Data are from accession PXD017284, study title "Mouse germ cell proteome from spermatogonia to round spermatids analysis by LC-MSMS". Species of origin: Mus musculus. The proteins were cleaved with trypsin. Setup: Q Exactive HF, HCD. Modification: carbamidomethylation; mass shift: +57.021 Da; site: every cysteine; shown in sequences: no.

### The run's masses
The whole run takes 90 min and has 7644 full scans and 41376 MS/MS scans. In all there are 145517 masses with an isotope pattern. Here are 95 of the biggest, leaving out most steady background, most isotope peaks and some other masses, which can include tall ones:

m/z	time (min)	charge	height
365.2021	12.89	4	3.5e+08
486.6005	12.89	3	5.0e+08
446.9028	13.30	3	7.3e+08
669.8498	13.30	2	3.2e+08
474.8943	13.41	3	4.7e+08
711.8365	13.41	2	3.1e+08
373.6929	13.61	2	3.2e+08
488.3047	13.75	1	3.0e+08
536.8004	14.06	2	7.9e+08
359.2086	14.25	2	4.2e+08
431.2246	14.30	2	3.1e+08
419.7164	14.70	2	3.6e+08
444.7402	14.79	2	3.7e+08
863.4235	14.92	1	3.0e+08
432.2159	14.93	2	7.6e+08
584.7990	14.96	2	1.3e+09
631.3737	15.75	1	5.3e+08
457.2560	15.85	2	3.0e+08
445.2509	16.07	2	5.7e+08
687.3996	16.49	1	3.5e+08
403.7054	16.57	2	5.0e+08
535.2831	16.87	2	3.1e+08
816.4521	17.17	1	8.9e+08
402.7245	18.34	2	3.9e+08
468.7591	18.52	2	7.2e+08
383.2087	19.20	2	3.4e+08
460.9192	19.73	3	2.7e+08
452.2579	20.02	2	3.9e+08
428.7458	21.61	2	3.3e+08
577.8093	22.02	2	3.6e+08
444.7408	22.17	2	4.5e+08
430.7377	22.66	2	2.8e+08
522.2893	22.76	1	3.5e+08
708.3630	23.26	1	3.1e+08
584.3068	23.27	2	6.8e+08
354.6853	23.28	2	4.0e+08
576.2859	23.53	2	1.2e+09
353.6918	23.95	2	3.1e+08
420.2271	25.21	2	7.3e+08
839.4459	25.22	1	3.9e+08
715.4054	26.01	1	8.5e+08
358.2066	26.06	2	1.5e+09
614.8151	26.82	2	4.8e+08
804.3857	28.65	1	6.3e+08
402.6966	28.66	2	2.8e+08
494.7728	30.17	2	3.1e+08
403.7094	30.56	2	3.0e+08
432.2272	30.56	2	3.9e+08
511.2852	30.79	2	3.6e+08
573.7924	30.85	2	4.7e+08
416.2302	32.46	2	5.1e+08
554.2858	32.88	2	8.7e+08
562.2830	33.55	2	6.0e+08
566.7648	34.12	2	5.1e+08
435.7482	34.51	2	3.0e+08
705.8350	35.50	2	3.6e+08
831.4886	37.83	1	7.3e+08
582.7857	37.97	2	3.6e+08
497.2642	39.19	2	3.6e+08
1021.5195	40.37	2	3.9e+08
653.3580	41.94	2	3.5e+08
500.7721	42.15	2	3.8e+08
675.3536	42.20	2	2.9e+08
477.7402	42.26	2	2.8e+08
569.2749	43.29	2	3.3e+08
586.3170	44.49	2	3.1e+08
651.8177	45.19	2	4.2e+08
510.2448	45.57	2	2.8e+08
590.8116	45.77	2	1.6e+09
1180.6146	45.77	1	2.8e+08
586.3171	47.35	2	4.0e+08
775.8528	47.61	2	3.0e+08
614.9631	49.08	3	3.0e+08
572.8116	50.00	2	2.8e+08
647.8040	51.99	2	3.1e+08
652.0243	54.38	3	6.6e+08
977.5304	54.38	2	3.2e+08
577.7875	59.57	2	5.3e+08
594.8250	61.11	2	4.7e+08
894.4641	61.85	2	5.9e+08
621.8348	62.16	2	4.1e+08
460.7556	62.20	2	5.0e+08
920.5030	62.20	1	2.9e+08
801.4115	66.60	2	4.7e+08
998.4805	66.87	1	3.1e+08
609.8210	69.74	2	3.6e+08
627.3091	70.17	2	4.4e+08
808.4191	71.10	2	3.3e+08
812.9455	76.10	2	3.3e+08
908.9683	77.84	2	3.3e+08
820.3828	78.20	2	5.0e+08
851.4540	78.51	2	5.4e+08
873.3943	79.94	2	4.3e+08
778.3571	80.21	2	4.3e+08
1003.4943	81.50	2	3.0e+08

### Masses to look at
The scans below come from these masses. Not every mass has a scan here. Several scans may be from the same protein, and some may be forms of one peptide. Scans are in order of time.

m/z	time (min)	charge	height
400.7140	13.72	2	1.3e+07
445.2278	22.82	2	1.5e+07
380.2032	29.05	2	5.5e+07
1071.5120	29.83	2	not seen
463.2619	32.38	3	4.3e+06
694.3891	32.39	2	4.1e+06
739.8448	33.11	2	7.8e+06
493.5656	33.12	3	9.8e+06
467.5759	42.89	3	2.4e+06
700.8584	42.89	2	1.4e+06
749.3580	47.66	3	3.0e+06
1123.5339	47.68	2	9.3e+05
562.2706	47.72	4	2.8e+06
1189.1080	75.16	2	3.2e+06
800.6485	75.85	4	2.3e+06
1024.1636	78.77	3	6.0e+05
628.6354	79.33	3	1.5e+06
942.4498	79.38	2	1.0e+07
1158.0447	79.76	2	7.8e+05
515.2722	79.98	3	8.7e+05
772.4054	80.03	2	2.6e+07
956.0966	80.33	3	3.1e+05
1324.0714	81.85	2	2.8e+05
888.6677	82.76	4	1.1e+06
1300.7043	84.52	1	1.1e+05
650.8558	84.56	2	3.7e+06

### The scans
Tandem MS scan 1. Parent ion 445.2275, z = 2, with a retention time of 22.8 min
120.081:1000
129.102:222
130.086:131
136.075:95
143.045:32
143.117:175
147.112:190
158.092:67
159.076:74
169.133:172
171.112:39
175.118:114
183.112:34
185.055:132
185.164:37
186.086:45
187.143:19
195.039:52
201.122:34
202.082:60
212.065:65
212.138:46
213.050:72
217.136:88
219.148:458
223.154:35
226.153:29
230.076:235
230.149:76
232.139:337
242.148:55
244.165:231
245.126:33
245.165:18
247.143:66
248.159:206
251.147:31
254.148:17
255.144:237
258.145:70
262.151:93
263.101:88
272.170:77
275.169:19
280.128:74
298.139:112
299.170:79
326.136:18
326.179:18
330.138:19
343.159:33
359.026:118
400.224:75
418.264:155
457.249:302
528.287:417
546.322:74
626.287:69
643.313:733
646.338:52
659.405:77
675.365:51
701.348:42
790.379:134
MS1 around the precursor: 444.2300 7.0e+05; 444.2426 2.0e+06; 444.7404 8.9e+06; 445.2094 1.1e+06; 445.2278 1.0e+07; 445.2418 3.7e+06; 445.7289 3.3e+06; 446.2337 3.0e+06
Matched peaks:
175.118  y1 +R
232.139  y2 +G
643.313  y6
790.379  y7 +F
247.143  b2 +VF
158.092  y1-NH3
626.287  y6-NH3
219.148  a2
120.081  Imm-F
Hits:
* VFPQEGGR, likely, 65%
* VFGTYFR, unlikely, 15%
* none of these, unlikely, 20%
The fragments do not clearly separate these candidates.
Protein: INO80 complex subunit E (Ino80e, A0A0U1RP99), if the peptide is right

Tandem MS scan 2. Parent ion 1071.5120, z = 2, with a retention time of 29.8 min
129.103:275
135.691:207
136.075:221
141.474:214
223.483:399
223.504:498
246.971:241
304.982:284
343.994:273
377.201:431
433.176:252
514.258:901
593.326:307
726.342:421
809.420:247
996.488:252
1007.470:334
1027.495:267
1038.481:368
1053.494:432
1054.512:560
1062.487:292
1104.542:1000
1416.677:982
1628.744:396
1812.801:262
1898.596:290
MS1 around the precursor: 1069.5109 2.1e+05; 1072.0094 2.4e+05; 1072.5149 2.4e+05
Matched peaks:
377.201  y3 +TEK
514.258  y4 +H
726.342  y6 +PD
1038.481  y9 +PSQ
1104.542  b10
1416.677  b13 +PSQ
1628.744  b15 +PD
129.103  y1-H2O
136.075  Imm-Y
Hits:
* YEGIRPAPGYPSQPDHTEK, possible, 60%
* none of these, possible, 40%
Protein: Methionine synthase (Mtr, A6H5Y3), if the peptide is right

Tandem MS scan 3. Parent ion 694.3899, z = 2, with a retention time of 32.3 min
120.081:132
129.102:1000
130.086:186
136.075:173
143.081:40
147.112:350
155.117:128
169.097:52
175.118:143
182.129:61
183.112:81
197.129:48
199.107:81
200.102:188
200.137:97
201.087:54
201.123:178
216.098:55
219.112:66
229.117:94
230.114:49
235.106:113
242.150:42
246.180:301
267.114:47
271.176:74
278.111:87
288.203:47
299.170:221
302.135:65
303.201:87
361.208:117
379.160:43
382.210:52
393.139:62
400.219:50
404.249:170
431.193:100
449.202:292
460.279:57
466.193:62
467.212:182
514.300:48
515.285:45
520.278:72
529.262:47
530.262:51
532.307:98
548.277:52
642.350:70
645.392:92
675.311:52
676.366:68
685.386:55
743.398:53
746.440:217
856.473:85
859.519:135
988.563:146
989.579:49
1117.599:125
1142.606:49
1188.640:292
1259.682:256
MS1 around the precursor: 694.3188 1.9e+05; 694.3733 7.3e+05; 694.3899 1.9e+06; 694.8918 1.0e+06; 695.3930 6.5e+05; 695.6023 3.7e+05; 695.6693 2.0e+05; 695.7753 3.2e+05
Matched peaks:
147.112  y1 +K
246.180  y2 +V
303.201  y3 +G
404.249  y4 +T
532.307  y5 +Q
645.392  y6 +L
746.440  y7 +T
859.519  y8 +I
988.563  y9 +E
1117.599  y10 +E
1188.640  y11 +A
1259.682  y12 +A
200.137  b2 +KA
271.176  b3 +A
400.219  b4 +E
529.262  b5 +E
642.350  b6 +I
743.398  b7 +T
856.473  b8 +L
1142.606  b11 +QTG
129.102  y1-H2O
130.086  y1-NH3
514.300  y5-H2O
515.285  y5-NH3
182.129  b2-H2O
183.112  b2-NH3
382.210  b4-H2O
685.386  precursor-H2O^2
143.081  AA internal
201.087  AE internal
230.114  QT internal
242.150  LQ internal
Hits:
* KAAEEITLQTGVK, confident, 99%
Protein: Methionine synthase (Mtr, A6H5Y3)

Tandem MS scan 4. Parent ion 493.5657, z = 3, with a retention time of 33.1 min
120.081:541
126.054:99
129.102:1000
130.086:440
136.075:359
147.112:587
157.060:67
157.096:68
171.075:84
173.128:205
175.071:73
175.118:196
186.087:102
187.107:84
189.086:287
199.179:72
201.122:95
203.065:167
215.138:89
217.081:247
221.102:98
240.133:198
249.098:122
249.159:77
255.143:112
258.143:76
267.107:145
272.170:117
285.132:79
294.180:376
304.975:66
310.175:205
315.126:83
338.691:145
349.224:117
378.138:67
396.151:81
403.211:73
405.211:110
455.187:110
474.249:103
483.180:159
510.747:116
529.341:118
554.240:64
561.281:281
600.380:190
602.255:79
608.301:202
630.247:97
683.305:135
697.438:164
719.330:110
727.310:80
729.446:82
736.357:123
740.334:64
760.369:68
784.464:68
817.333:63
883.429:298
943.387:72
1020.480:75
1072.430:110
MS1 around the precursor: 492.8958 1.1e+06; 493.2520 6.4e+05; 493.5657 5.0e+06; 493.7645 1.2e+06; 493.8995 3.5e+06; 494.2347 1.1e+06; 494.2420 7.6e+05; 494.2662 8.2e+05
Matched peaks:
147.112  y1 +K
294.180  y2 +F
608.301  y5 +GQE
736.357  y6 +Q
883.429  y7 +F
1020.480  y8 +H
510.747  y8^2
683.305  y11^2 +SEE
201.122  b2 +LS
129.102  y1-H2O
130.086  y1-NH3
405.211  y3-H2O
719.330  y6-NH3
173.128  a2
315.126  GQE internal
378.138  EEH-H2O internal
396.151  EEH internal
483.180  SEEH internal
120.081  Imm-F
Hits:
* LSEEHFQGQEFK, confident, 99%
Protein: Methionine synthase (Mtr, A6H5Y3)

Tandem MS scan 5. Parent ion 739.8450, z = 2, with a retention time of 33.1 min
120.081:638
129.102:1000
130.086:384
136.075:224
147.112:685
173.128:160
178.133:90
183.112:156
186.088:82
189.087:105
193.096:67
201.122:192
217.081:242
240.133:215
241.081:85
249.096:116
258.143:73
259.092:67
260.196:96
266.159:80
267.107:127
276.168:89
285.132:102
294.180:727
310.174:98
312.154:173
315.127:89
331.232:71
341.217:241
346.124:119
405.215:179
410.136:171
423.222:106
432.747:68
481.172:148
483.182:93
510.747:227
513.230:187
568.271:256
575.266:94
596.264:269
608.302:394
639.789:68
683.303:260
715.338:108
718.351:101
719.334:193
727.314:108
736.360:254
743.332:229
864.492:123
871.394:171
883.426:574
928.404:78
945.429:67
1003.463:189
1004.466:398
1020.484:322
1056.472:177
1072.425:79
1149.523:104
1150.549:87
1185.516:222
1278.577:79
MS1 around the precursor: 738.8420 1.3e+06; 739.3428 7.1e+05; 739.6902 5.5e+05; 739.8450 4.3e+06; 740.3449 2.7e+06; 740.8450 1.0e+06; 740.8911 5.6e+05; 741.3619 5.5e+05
Same neutral mass as scan 4, at another charge and at about the same time. The peaks in common include that scan's y1, y2, y5, y6, y7, y8, y8^2 and y11^2.
Matched peaks:
147.112  y1 +K
294.180  y2 +F
423.222  y3 +E
608.302  y5 +GQ
736.360  y6 +Q
883.426  y7 +F
1020.484  y8 +H
510.747  y8^2
1149.523  y9 +E
575.266  y9^2
1278.577  y10 +E
639.789  y10^2
683.303  y11^2 +S
201.122  b2 +LS
596.264  b5 +EEH
743.332  b6 +F
871.394  b7 +Q
928.404  b8 +G
1056.472  b9 +Q
1185.516  b10 +E
129.102  y1-H2O
130.086  y1-NH3
276.168  y2-H2O
405.215  y3-H2O
718.351  y6-H2O
719.334  y6-NH3
1003.463  y8-NH3
183.112  b2-H2O
312.154  b3-H2O
173.128  a2
568.271  a5
715.338  a6
186.088  QG internal
189.087  SE-CO internal
217.081  SE internal
241.081  EE-H2O internal
249.096  EH-H2O internal
259.092  EE internal
267.107  EH internal
285.132  HF internal
315.127  GQE internal
346.124  SEE internal
483.182  SEEH internal
120.081  Imm-F
Hits:
* LSEEHFQGQEFK, confident, 99%
Protein: Methionine synthase (Mtr, A6H5Y3)

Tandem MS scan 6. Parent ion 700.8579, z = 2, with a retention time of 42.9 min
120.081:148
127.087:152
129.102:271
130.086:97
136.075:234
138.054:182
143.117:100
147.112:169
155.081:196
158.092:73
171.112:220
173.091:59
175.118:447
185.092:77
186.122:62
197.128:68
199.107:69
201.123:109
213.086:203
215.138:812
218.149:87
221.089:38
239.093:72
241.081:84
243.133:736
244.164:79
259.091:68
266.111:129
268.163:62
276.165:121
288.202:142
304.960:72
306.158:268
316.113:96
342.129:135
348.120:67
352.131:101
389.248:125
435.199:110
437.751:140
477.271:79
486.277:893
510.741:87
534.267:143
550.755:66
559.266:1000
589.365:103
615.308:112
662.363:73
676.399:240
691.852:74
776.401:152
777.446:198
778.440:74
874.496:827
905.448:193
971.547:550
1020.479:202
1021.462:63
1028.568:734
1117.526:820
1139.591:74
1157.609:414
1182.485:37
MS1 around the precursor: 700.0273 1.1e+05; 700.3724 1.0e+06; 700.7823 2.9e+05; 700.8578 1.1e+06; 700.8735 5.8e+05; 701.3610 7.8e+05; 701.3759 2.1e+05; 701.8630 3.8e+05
Matched peaks:
175.118  y1 +R
306.158  y2 +M
435.199  y3 +E
534.267  y4 +V
662.363  y5 +K
776.401  y6 +N
905.448  y7 +E
1020.479  y8 +D
510.741  y8^2
1117.526  y9 +P
559.266  y9^2
171.112  b2 +LG
158.092  y1-NH3
550.755  y9-NH3^2
143.117  a2
691.852  precursor-H2O^2
268.163  GLP internal
342.129  PDE internal
Hits:
* LGLPDENKVEMR, confident, 99%
Protein: Chloride channel CLIC-like protein 1 (Clcc1, Q99LI2)
Probable second peptide in the scan: LEEGPPTSTVLTR (2+, m/z 700.37): b2 243.133, y2 276.165, y3 389.248, y5 589.365, y6 676.399, y7 777.446, y8 874.496, y9 971.547, y10 1028.568, y11 1157.609

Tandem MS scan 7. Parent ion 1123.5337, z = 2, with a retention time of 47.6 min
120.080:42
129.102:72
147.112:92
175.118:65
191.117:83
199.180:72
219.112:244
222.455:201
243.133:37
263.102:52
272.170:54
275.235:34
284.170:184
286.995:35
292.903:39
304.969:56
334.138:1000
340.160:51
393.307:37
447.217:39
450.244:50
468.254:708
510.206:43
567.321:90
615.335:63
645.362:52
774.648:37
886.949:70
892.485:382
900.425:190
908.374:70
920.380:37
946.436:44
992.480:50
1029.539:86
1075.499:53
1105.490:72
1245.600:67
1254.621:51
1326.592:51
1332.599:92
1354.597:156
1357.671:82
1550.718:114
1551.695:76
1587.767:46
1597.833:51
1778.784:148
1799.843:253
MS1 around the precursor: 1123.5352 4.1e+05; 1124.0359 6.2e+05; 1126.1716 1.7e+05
Matched peaks:
147.112  y1 +K
284.170  y2 +H
468.254  y4 +PS
567.321  y5 +V
892.485  y8 +PEV
1029.539  y9 +H
1357.671  y12 +AQE
1587.767  y14 +TE
1799.843  y16 +PD
900.425  y16^2
219.112  b2 +AF
334.138  b3 +D
447.217  b4 +L
1354.597  b12
129.102  y1-H2O
450.244  y4-H2O
191.117  a2
1326.592  a12
263.102  FD internal
120.080  Imm-F
Hits:
* AFDLPDTEAQEHPEVVPSHK, confident, 99%
Protein: Chloride channel CLIC-like protein 1 (Clcc1, Q99LI2)

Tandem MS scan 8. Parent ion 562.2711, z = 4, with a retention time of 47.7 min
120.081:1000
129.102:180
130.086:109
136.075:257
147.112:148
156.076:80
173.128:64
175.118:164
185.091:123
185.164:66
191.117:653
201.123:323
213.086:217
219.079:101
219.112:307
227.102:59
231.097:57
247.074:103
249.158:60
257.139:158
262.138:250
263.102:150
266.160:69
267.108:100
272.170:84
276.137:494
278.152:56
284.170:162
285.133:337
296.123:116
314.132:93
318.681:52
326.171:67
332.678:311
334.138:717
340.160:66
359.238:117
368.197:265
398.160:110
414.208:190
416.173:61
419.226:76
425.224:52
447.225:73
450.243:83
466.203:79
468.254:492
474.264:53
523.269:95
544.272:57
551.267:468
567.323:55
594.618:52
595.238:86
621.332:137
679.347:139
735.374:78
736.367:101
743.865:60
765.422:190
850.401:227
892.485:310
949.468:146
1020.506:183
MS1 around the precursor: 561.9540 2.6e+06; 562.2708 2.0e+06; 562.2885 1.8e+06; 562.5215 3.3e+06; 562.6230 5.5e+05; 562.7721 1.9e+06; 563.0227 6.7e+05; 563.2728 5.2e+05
The same neutral mass as scan 7, at another charge and at about the same time. Recurring here: that scan's b2, b3, b4, y1, y2, y4, y5 and y8.
Matched peaks:
147.112  y1 +K
284.170  y2 +H
468.254  y4 +PS
567.323  y5 +V
892.485  y8 +PEV
679.347  y12^2
743.865  y13^2 +E
219.112  b2 +AF
334.138  b3 +D
447.225  b4 +L
544.272  b5 +P
129.102  y1-H2O
130.086  y1-NH3
266.160  y2-H2O
450.243  y4-H2O
191.117  a2
419.226  a4
296.123  PDT-H2O internal
314.132  PDT internal
326.171  DLP internal
466.203  AQEH internal
120.081  Imm-F
Hits:
* AFDLPDTEAQEHPEVVPSHK, confident, 99%
Protein: Chloride channel CLIC-like protein 1 (Clcc1, Q99LI2)

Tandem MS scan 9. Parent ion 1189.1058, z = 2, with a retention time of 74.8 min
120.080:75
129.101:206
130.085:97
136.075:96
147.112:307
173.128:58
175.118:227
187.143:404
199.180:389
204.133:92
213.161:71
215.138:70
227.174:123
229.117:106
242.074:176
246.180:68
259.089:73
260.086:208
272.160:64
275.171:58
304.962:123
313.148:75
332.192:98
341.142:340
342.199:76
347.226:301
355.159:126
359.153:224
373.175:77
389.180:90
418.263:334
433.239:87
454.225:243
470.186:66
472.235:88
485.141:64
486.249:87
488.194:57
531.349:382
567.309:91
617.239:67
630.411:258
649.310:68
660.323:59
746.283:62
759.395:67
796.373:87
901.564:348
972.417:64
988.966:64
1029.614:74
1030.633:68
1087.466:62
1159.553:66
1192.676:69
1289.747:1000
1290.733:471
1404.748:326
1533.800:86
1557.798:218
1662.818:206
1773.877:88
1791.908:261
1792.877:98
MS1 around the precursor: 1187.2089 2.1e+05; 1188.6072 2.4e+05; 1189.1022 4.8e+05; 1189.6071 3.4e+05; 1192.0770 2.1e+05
Matched peaks:
147.112  y1 +K
246.180  y2 +V
347.226  y3 +T
418.263  y4 +A
531.349  y5 +L
630.411  y6 +V
901.564  y9 +GTI
1029.614  y10 +Q
1192.676  y11 +Y
1289.747  y12 +P
1404.748  y13 +D
1533.800  y14 +E
1662.818  y15 +E
1791.908  y16 +E
227.174  b2 +LI
342.199  b3 +N(+0.98)
486.249  b5 +GS
1087.466  b10
129.101  y1-H2O
130.085  y1-NH3
1773.877  y16-H2O
567.309  b6-H2O
199.180  a2
187.143  TI-CO internal
215.138  TI internal
229.117  IN(+0.98) internal
242.074  N(+0.98)GS-H2O internal
259.089  EE internal
260.086  N(+0.98)GS internal
272.160  GTI internal
359.153  N(+0.98)GSV internal
389.180  PYQ internal
136.075  Imm-Y
Hits:
* LIN(+0.98)GSVEEEDPYQGTIVLATVK at M+1, probable, 90%
Protein: Methionine synthase (Mtr, A6H5Y3)

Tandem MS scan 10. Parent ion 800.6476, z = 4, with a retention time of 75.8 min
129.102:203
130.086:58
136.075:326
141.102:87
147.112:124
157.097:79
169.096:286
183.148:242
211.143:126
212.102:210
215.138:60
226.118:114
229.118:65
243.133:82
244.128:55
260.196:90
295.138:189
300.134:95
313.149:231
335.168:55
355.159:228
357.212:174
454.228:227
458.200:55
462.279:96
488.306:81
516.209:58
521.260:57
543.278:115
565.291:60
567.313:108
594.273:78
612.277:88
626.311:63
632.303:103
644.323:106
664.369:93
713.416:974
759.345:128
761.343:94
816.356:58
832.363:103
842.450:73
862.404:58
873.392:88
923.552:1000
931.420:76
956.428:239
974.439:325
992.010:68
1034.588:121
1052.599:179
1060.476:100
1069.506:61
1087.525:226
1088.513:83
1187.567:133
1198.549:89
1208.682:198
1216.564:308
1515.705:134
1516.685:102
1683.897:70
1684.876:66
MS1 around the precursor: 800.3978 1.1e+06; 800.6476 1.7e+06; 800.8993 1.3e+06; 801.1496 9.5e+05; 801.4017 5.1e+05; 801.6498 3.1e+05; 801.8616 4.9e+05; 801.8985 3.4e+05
Matched peaks:
147.112  y1 +K
260.196  y2 +L
488.306  y4 +EV
713.416  y6 +PQ
357.212  y6^2
923.552  y8 +PL
462.279  y8^2
1052.599  y9 +E
1208.682  y11 +GV
1683.897  y15
842.450  y15^2
992.010  y18^2 +PAM
244.128  b2 +KD
543.278  b5 +EGL
644.323  b6 +T
759.345  b7 +N(+0.98)
873.392  b9 +GG
974.439  b10 +T
1087.525  b11 +L
1216.564  b12 +E
1515.705  b15 +PAM
129.102  y1-H2O
130.086  y1-NH3
1034.588  y9-H2O
226.118  b2-H2O
355.159  b3-H2O
626.311  b6-H2O
956.428  b10-H2O
1069.506  b11-H2O
1198.549  b12-H2O
141.102  PA-CO internal
157.097  GV internal
169.096  PA internal
183.148  PL-CO internal
211.143  PL internal
212.102  PN internal
215.138  LT internal
229.118  VE internal
243.133  LE internal
295.138  PNT-H2O internal
300.134  PAM internal
313.149  PNT internal
454.228  PQEV internal
567.313  PQEVL internal
612.277  PAMPNT internal
632.303  PNTYGV internal
664.369  PLPQEV internal
136.075  Imm-Y
Hits:
* KDEGLTN(+0.98)GGTLEPAMPNTYGVEPLPQEVLK at M+1, probable, 90%
Protein: DNA replication licensing factor MCM2 (Mcm2, P97310)

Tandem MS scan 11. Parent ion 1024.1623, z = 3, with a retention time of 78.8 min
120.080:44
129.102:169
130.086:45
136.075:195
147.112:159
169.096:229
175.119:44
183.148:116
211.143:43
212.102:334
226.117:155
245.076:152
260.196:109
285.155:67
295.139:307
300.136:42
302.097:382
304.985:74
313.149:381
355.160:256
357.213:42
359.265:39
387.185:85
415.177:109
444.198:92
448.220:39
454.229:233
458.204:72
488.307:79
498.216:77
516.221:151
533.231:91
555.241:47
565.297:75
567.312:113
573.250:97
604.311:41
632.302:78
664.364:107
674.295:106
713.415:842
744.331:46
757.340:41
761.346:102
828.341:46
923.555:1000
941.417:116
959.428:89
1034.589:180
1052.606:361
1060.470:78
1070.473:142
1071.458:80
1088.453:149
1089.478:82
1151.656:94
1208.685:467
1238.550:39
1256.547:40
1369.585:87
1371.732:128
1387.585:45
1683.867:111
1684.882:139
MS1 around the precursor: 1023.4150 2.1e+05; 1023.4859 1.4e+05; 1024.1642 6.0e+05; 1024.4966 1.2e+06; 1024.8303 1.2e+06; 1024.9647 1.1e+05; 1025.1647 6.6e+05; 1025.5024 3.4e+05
Matched peaks:
147.112  y1 +K
260.196  y2 +L
359.265  y3 +V
488.307  y4 +E
713.415  y6 +PQ
357.213  y6^2
923.555  y8 +PL
1052.606  y9 +E
1151.656  y10 +V
1208.685  y11 +G
1371.732  y12 +Y
1683.867  y15 +PNT
245.076  b2 +DE
302.097  b3 +G
415.177  b4 +L
516.221  b5 +T
959.428  b10
1088.453  b11 +E
1256.547  b13 +PA
1387.585  b14 +M
129.102  y1-H2O
130.086  y1-NH3
1034.589  y9-H2O
498.216  b5-H2O
828.341  b9-H2O
941.417  b10-H2O
1070.473  b11-H2O
1071.458  b11-NH3
1238.550  b13-H2O
1369.585  b14-H2O
387.185  a4
1060.470  a11
169.096  PA internal
183.148  PL-CO internal
211.143  PL internal
212.102  PN internal
226.117  PQ internal
295.139  PNT-H2O internal
300.136  PAM internal
313.149  PNT internal
355.160  PQE internal
454.229  PQEV internal
533.231  PNTYG internal
565.297  PLPQE internal
567.312  PQEVL internal
632.302  PNTYGV internal
664.364  PLPQEV internal
136.075  Imm-Y
1684.882  y15 iso1
Hits:
* DEGLTN(+0.98)GGTLEPAMPNTYGVEPLPQEVLK, probable, 90%
Protein: DNA replication licensing factor MCM2 (Mcm2, P97310)

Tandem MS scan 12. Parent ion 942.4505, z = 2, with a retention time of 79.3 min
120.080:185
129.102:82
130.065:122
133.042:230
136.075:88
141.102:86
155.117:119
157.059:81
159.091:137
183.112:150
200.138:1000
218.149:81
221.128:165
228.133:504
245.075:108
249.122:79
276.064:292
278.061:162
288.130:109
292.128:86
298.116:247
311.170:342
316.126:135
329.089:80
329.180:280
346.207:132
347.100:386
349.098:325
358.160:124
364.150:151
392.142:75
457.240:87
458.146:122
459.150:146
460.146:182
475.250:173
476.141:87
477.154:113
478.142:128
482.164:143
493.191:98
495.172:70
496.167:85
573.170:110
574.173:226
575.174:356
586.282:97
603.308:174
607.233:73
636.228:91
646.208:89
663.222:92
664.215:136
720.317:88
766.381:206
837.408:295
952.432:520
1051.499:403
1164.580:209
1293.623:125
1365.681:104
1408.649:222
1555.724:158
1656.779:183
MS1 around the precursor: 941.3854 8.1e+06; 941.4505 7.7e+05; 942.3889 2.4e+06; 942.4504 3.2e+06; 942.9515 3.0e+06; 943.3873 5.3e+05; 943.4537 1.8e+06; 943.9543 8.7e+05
Matched peaks:
218.149  y2 +AK
346.207  y3 +Q
475.250  y4 +E
603.308  y5 +Q
837.408  y7 +AY
952.432  y8 +D
1051.499  y9 +V
1164.580  y10 +L
1293.623  y11 +E
1408.649  y12 +D
1555.724  y13 +F
1656.779  y14 +T
228.133  b2 +NI
329.180  b3 +T
720.317  b6 +FDE
129.102  y1-H2O
457.240  y4-H2O
586.282  y5-NH3
311.170  b3-H2O
200.138  a2
221.128  TF-CO internal
245.075  DE internal
249.122  TF internal
292.128  YQ internal
358.160  DEL internal
364.150  TFD internal
392.142  FDE internal
493.191  TFDE internal
120.080  Imm-F
136.075  Imm-Y
Hits:
* NITFDELVDAYQEQAK, confident, 99%
Protein: Methionine synthase (Mtr, A6H5Y3)

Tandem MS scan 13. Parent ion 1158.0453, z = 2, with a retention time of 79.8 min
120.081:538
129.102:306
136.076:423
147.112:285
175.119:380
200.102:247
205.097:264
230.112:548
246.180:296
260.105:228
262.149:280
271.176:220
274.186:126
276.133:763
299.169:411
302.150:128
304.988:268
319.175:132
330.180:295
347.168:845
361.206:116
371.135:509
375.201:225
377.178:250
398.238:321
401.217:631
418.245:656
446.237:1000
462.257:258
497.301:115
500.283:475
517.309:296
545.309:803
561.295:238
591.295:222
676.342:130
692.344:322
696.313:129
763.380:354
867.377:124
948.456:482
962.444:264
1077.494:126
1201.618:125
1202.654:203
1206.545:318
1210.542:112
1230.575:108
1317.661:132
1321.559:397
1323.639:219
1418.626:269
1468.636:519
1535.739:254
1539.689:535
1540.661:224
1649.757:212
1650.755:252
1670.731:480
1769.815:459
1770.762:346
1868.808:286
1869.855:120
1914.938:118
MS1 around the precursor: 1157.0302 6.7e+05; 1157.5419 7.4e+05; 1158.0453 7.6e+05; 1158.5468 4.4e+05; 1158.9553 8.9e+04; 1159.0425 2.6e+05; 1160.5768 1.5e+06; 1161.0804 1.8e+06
Matched peaks:
147.112  y1 +K
246.180  y2 +V
361.206  y3 +D
462.257  y4 +T
591.295  y5 +E
692.344  y6 +T
763.380  y7 +A
948.456  y9 +GQ
1077.494  y10 +E
1206.545  y11 +E
1321.559  y12 +D
1468.636  y13 +F
1539.689  y14 +A
1670.731  y15 +M
205.097  b2 +FG
276.133  b3 +A
347.168  b4 +A
446.237  b5 +V
545.309  b6 +V
129.102  y1-H2O
319.175  a4
418.245  a5
517.309  a6
200.102  QA internal
299.169  GAAV internal
302.150  VMA internal
401.217  VVMA internal
120.081  Imm-F
Hits:
* FGAAVVVMAFDEEGQATETDVK at M+1, confident, 99%
Protein: Methionine synthase (Mtr, A6H5Y3)

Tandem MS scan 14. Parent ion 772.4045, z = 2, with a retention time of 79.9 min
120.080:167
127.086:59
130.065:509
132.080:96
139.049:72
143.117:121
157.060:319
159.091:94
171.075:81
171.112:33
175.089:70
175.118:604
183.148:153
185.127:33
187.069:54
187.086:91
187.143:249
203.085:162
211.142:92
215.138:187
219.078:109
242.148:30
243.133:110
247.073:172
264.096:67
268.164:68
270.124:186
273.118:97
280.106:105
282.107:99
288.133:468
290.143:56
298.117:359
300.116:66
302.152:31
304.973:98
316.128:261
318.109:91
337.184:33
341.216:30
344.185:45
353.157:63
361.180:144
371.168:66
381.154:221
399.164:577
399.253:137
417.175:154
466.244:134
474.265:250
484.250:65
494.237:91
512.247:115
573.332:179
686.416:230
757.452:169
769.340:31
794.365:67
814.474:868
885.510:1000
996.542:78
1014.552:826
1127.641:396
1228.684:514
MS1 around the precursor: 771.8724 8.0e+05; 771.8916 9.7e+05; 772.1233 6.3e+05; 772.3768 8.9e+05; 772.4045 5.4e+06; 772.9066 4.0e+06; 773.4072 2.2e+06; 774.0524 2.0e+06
Matched peaks:
175.118  y1 +R
290.143  y2 +D
361.180  y3 +A
474.265  y4 +L
573.332  y5 +V
686.416  y6 +L
757.452  y7 +A
814.474  y8 +G
885.510  y9 +A
1014.552  y10 +E
1127.641  y11 +L
1228.684  y12 +T
316.128  b2 +EW
417.175  b3 +T
273.118  y2-NH3
996.542  y10-H2O
298.117  b2-H2O
399.164  b3-H2O
512.247  b4-H2O
769.340  b7-H2O
288.133  a2
185.127  AL internal
187.069  AD internal
187.143  TL-CO internal
215.138  TL internal
242.148  GAL internal
243.133  LE internal
341.216  GALV internal
159.091  Imm-W
Hits:
* EWTLEAGALVLADR, confident, 99%
Protein: DNA replication licensing factor MCM2 (Mcm2, P97310)

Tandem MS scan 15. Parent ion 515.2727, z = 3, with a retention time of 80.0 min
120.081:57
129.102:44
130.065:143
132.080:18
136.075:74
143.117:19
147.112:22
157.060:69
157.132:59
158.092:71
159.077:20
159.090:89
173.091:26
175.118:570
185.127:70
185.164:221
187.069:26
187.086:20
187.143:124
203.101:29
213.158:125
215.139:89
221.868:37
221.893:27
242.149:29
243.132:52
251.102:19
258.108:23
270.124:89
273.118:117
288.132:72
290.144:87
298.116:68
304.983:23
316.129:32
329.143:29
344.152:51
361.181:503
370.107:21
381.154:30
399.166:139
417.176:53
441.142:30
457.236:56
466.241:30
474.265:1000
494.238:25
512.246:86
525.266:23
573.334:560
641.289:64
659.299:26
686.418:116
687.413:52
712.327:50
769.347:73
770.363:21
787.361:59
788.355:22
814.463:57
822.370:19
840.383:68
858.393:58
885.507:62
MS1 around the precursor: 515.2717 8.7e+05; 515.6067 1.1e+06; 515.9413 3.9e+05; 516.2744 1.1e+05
The same neutral mass as scan 14, at another charge and at about the same time. Recurring here: scan 14's y1, y2, y3, y4, y5, y6, y8 and y9.
Matched peaks:
175.118  y1 +R
290.144  y2 +D
361.181  y3 +A
474.265  y4 +L
573.334  y5 +V
686.418  y6 +L
814.463  y8 +GA
885.507  y9 +A
316.129  b2 +EW
417.176  b3 +T
659.299  b5 +LE
787.361  b7 +AG
858.393  b8 +A
158.092  y1-NH3
273.118  y2-NH3
344.152  y3-NH3
457.236  y4-NH3
298.116  b2-H2O
399.166  b3-H2O
512.246  b4-H2O
641.289  b5-H2O
712.327  b6-H2O
769.347  b7-H2O
840.383  b8-H2O
288.132  a2
157.132  AL-CO internal
159.077  AD-CO internal
185.127  AL internal
185.164  LV-CO internal
187.069  AD internal
187.143  TL-CO internal
213.158  LV internal
215.139  TL internal
242.149  GAL internal
243.132  LE internal
258.108  EAG internal
329.143  EAGA internal
159.090  Imm-W
Hits:
* EWTLEAGALVLADR, confident, 99%
Protein: DNA replication licensing factor MCM2 (Mcm2, P97310)

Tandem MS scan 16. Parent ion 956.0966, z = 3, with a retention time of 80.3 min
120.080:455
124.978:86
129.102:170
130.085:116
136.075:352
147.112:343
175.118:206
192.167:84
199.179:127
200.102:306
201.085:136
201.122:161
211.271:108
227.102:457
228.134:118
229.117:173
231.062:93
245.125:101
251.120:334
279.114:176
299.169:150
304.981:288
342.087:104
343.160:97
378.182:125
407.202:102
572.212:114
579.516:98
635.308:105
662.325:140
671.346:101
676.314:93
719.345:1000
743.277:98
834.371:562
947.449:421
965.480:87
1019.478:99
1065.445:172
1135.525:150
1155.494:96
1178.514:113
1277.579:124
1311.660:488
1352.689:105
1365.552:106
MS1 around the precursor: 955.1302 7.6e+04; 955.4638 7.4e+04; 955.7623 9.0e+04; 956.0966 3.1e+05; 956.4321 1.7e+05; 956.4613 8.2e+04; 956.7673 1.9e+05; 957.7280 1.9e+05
Matched peaks:
175.118  y1 +R
407.202  y3 +MT
662.325  y6 +PSA
719.345  y7 +G
834.371  y8 +D
947.449  y9 +L
1135.525  y11 +GM
1365.552  y13 +DD
200.102  b2 +AQ
299.169  b3 +V
343.160  DIN internal
Hits:
* AQVEMGAQVLDINMDDGMLDGPSAMTR at M+1, probable, 90%
Protein: Methionine synthase (Mtr, A6H5Y3)

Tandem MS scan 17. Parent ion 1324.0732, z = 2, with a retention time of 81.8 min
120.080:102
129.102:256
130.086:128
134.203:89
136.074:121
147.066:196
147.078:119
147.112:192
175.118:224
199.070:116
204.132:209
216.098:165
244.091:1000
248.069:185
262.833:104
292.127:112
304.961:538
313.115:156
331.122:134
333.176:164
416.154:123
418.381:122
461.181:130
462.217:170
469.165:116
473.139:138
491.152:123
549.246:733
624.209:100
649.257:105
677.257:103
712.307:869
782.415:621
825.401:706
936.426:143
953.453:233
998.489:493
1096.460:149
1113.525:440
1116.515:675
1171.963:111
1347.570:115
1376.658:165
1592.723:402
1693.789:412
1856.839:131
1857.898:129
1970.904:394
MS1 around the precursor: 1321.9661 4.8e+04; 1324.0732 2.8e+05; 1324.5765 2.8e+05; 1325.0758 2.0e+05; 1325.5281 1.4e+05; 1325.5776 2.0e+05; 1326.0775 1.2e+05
Matched peaks:
147.112  y1 +K
204.132  y2 +G
333.176  y3 +E
462.217  y4 +E
549.246  y5 +S
712.307  y6 +Y
825.401  y7 +L
953.453  y8 +Q
1116.515  y9 +Y
1376.658  y11 +FI
1592.723  y13 +TD
1693.789  y14 +T
1856.839  y15 +Y
1970.904  y16 +N
244.091  b2 +NE
331.122  b3 +S
491.152  b4 +C
677.257  b6 +SV
129.102  y1-H2O
130.086  y1-NH3
936.426  y8-NH3
313.115  b3-H2O
473.139  b4-H2O
216.098  a2
649.257  a6
248.069  SC internal
292.127  YQ internal
461.181  CSVN internal
120.080  Imm-F
136.074  Imm-Y
Hits:
* NESCSVNYTTDFIYQLYSEEGK, confident, 99%
Protein: ATP-dependent 6-phosphofructokinase, platelet type (Pfkp, Q9WUA3)

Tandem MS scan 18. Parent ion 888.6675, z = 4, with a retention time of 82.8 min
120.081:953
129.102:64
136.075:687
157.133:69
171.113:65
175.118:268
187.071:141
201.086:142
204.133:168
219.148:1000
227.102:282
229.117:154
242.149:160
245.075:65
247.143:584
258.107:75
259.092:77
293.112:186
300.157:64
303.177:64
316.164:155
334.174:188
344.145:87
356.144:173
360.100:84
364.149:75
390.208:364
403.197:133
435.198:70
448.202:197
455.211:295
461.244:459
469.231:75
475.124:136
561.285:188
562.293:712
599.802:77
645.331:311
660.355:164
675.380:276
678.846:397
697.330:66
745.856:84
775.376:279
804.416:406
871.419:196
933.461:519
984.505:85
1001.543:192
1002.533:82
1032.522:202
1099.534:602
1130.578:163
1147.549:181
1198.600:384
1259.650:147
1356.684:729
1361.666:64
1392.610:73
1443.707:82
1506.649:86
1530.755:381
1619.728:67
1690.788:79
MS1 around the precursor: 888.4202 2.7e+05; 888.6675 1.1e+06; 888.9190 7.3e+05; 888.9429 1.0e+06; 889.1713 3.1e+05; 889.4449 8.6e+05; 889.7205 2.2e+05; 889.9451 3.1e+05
Matched peaks:
175.118  y1 +R
303.177  y2 +Q
390.208  y3 +S
461.244  y4 +A
562.293  y5 +T
675.380  y6 +L
804.416  y7 +E
933.461  y8 +E
1032.522  y9 +V
1147.549  y10 +D
1506.649  y13 +DDE
1619.728  y14 +L
435.198  b3 +DYR
645.331  b5 +PI
871.419  b7 +PE
984.505  b8 +L
1099.534  b9 +D
1198.600  b10 +V
599.802  b10^2
1361.666  b11 +Y
745.856  b12^2 +E
1690.788  b14 +AE
171.113  GL internal
187.071  EG internal
201.086  EA internal
227.102  PE internal
229.117  LD internal
242.149  GLA internal
245.075  DE internal
258.107  AEG internal
259.092  EE internal
293.112  YE internal
344.145  LDD internal
360.100  DDE internal
364.149  YEA internal
455.211  PELD internal
136.075  Imm-Y
Hits:
* DYRPIPELDVYEAEGLALDDEDVEELTASQR at M+1, confident, 99%
Protein: DNA replication licensing factor MCM2 (Mcm2, P97310)

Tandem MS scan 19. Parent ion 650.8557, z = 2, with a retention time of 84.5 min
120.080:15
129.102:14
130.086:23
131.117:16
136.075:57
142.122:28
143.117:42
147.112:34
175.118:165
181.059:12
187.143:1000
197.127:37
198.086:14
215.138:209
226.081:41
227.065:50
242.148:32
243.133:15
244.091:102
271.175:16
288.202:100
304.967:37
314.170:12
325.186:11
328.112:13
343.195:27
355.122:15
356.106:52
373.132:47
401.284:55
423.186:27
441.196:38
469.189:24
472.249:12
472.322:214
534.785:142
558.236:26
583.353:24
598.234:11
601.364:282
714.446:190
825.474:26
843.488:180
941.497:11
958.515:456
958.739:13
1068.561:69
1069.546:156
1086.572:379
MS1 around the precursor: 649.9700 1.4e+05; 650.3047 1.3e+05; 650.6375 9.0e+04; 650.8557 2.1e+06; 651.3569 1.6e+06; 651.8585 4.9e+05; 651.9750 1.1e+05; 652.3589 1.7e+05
Matched peaks:
175.118  y1 +R
288.202  y2 +L
401.284  y3 +I
472.322  y4 +A
601.364  y5 +E
714.446  y6 +I
843.488  y7 +E
958.515  y8 +D
1086.572  y9 +Q
215.138  b2 +TL
343.195  b3 +Q
271.175  y2-NH3
583.353  y5-H2O
825.474  y7-H2O
941.497  y8-NH3
1068.561  y9-H2O
1069.546  y9-NH3
534.785  y9-H2O^2
197.127  b2-H2O
325.186  b3-H2O
441.196  b4-NH3
187.143  a2
242.148  LQ internal
243.133  EI internal
244.091  QD internal
314.170  IEA internal
355.122  QDE-H2O internal
373.132  QDE internal
Hits:
* TLQDEIEAILR, confident, 99%
Protein: Methionine synthase (Mtr, A6H5Y3)

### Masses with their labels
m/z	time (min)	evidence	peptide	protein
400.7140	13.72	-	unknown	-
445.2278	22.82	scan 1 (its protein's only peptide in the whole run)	VFPQEGGR (uncertain)	Ino80e, if the peptide is right (rests on one peptide)
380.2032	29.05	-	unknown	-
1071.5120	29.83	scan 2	YEGIRPAPGYPSQPDHTEK (uncertain)	Mtr, if the peptide is right
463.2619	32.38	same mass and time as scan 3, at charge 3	KAAEEITLQTGVK	Mtr
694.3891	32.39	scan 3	KAAEEITLQTGVK	Mtr
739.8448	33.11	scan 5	LSEEHFQGQEFK	Mtr
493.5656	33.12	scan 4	LSEEHFQGQEFK	Mtr
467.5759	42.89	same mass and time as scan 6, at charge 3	LGLPDENKVEMR	Clcc1
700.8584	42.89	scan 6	LGLPDENKVEMR	Clcc1
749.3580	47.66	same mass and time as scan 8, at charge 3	AFDLPDTEAQEHPEVVPSHK	Clcc1
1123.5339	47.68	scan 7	AFDLPDTEAQEHPEVVPSHK	Clcc1
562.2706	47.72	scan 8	AFDLPDTEAQEHPEVVPSHK	Clcc1
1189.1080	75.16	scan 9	LIN(+0.98)GSVEEEDPYQGTIVLATVK at M+1	Mtr
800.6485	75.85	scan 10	KDEGLTN(+0.98)GGTLEPAMPNTYGVEPLPQEVLK at M+1	Mcm2
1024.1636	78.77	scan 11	DEGLTN(+0.98)GGTLEPAMPNTYGVEPLPQEVLK	Mcm2
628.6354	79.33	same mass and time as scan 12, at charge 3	NITFDELVDAYQEQAK	Mtr
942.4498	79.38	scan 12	NITFDELVDAYQEQAK	Mtr
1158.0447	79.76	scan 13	FGAAVVVMAFDEEGQATETDVK at M+1	Mtr
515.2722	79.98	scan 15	EWTLEAGALVLADR	Mcm2
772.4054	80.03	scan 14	EWTLEAGALVLADR	Mcm2
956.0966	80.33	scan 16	AQVEMGAQVLDINMDDGMLDGPSAMTR at M+1	Mtr
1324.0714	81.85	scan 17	NESCSVNYTTDFIYQLYSEEGK	Pfkp
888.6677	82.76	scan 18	DYRPIPELDVYEAEGLALDDEDVEELTASQR at M+1	Mcm2
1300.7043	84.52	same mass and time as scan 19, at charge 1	TLQDEIEAILR	Mtr
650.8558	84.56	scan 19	TLQDEIEAILR	Mtr

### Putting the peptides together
- Scans 3, 4, 5, 9, 12, 13, 16 and 19: 7 peptides of Methionine synthase (Mtr, A6H5Y3). These scans cover residues 4-14, 33-44, 114-126, 153-168, 392-418, 479-500 and 748-769 of its 1253 residues. Scan 2 may belong here too.
- Scans 6, 7 and 8: 2 peptides of Chloride channel CLIC-like protein 1 (Clcc1, Q99LI2). These scans cover residues 111-122 and 439-458 of its 539 residues.
- Scans 10, 11, 14, 15 and 18: 4 peptides of DNA replication licensing factor MCM2 (Mcm2, P97310). These scans cover residues 80-110, 568-581 and 692-721 of its 904 residues.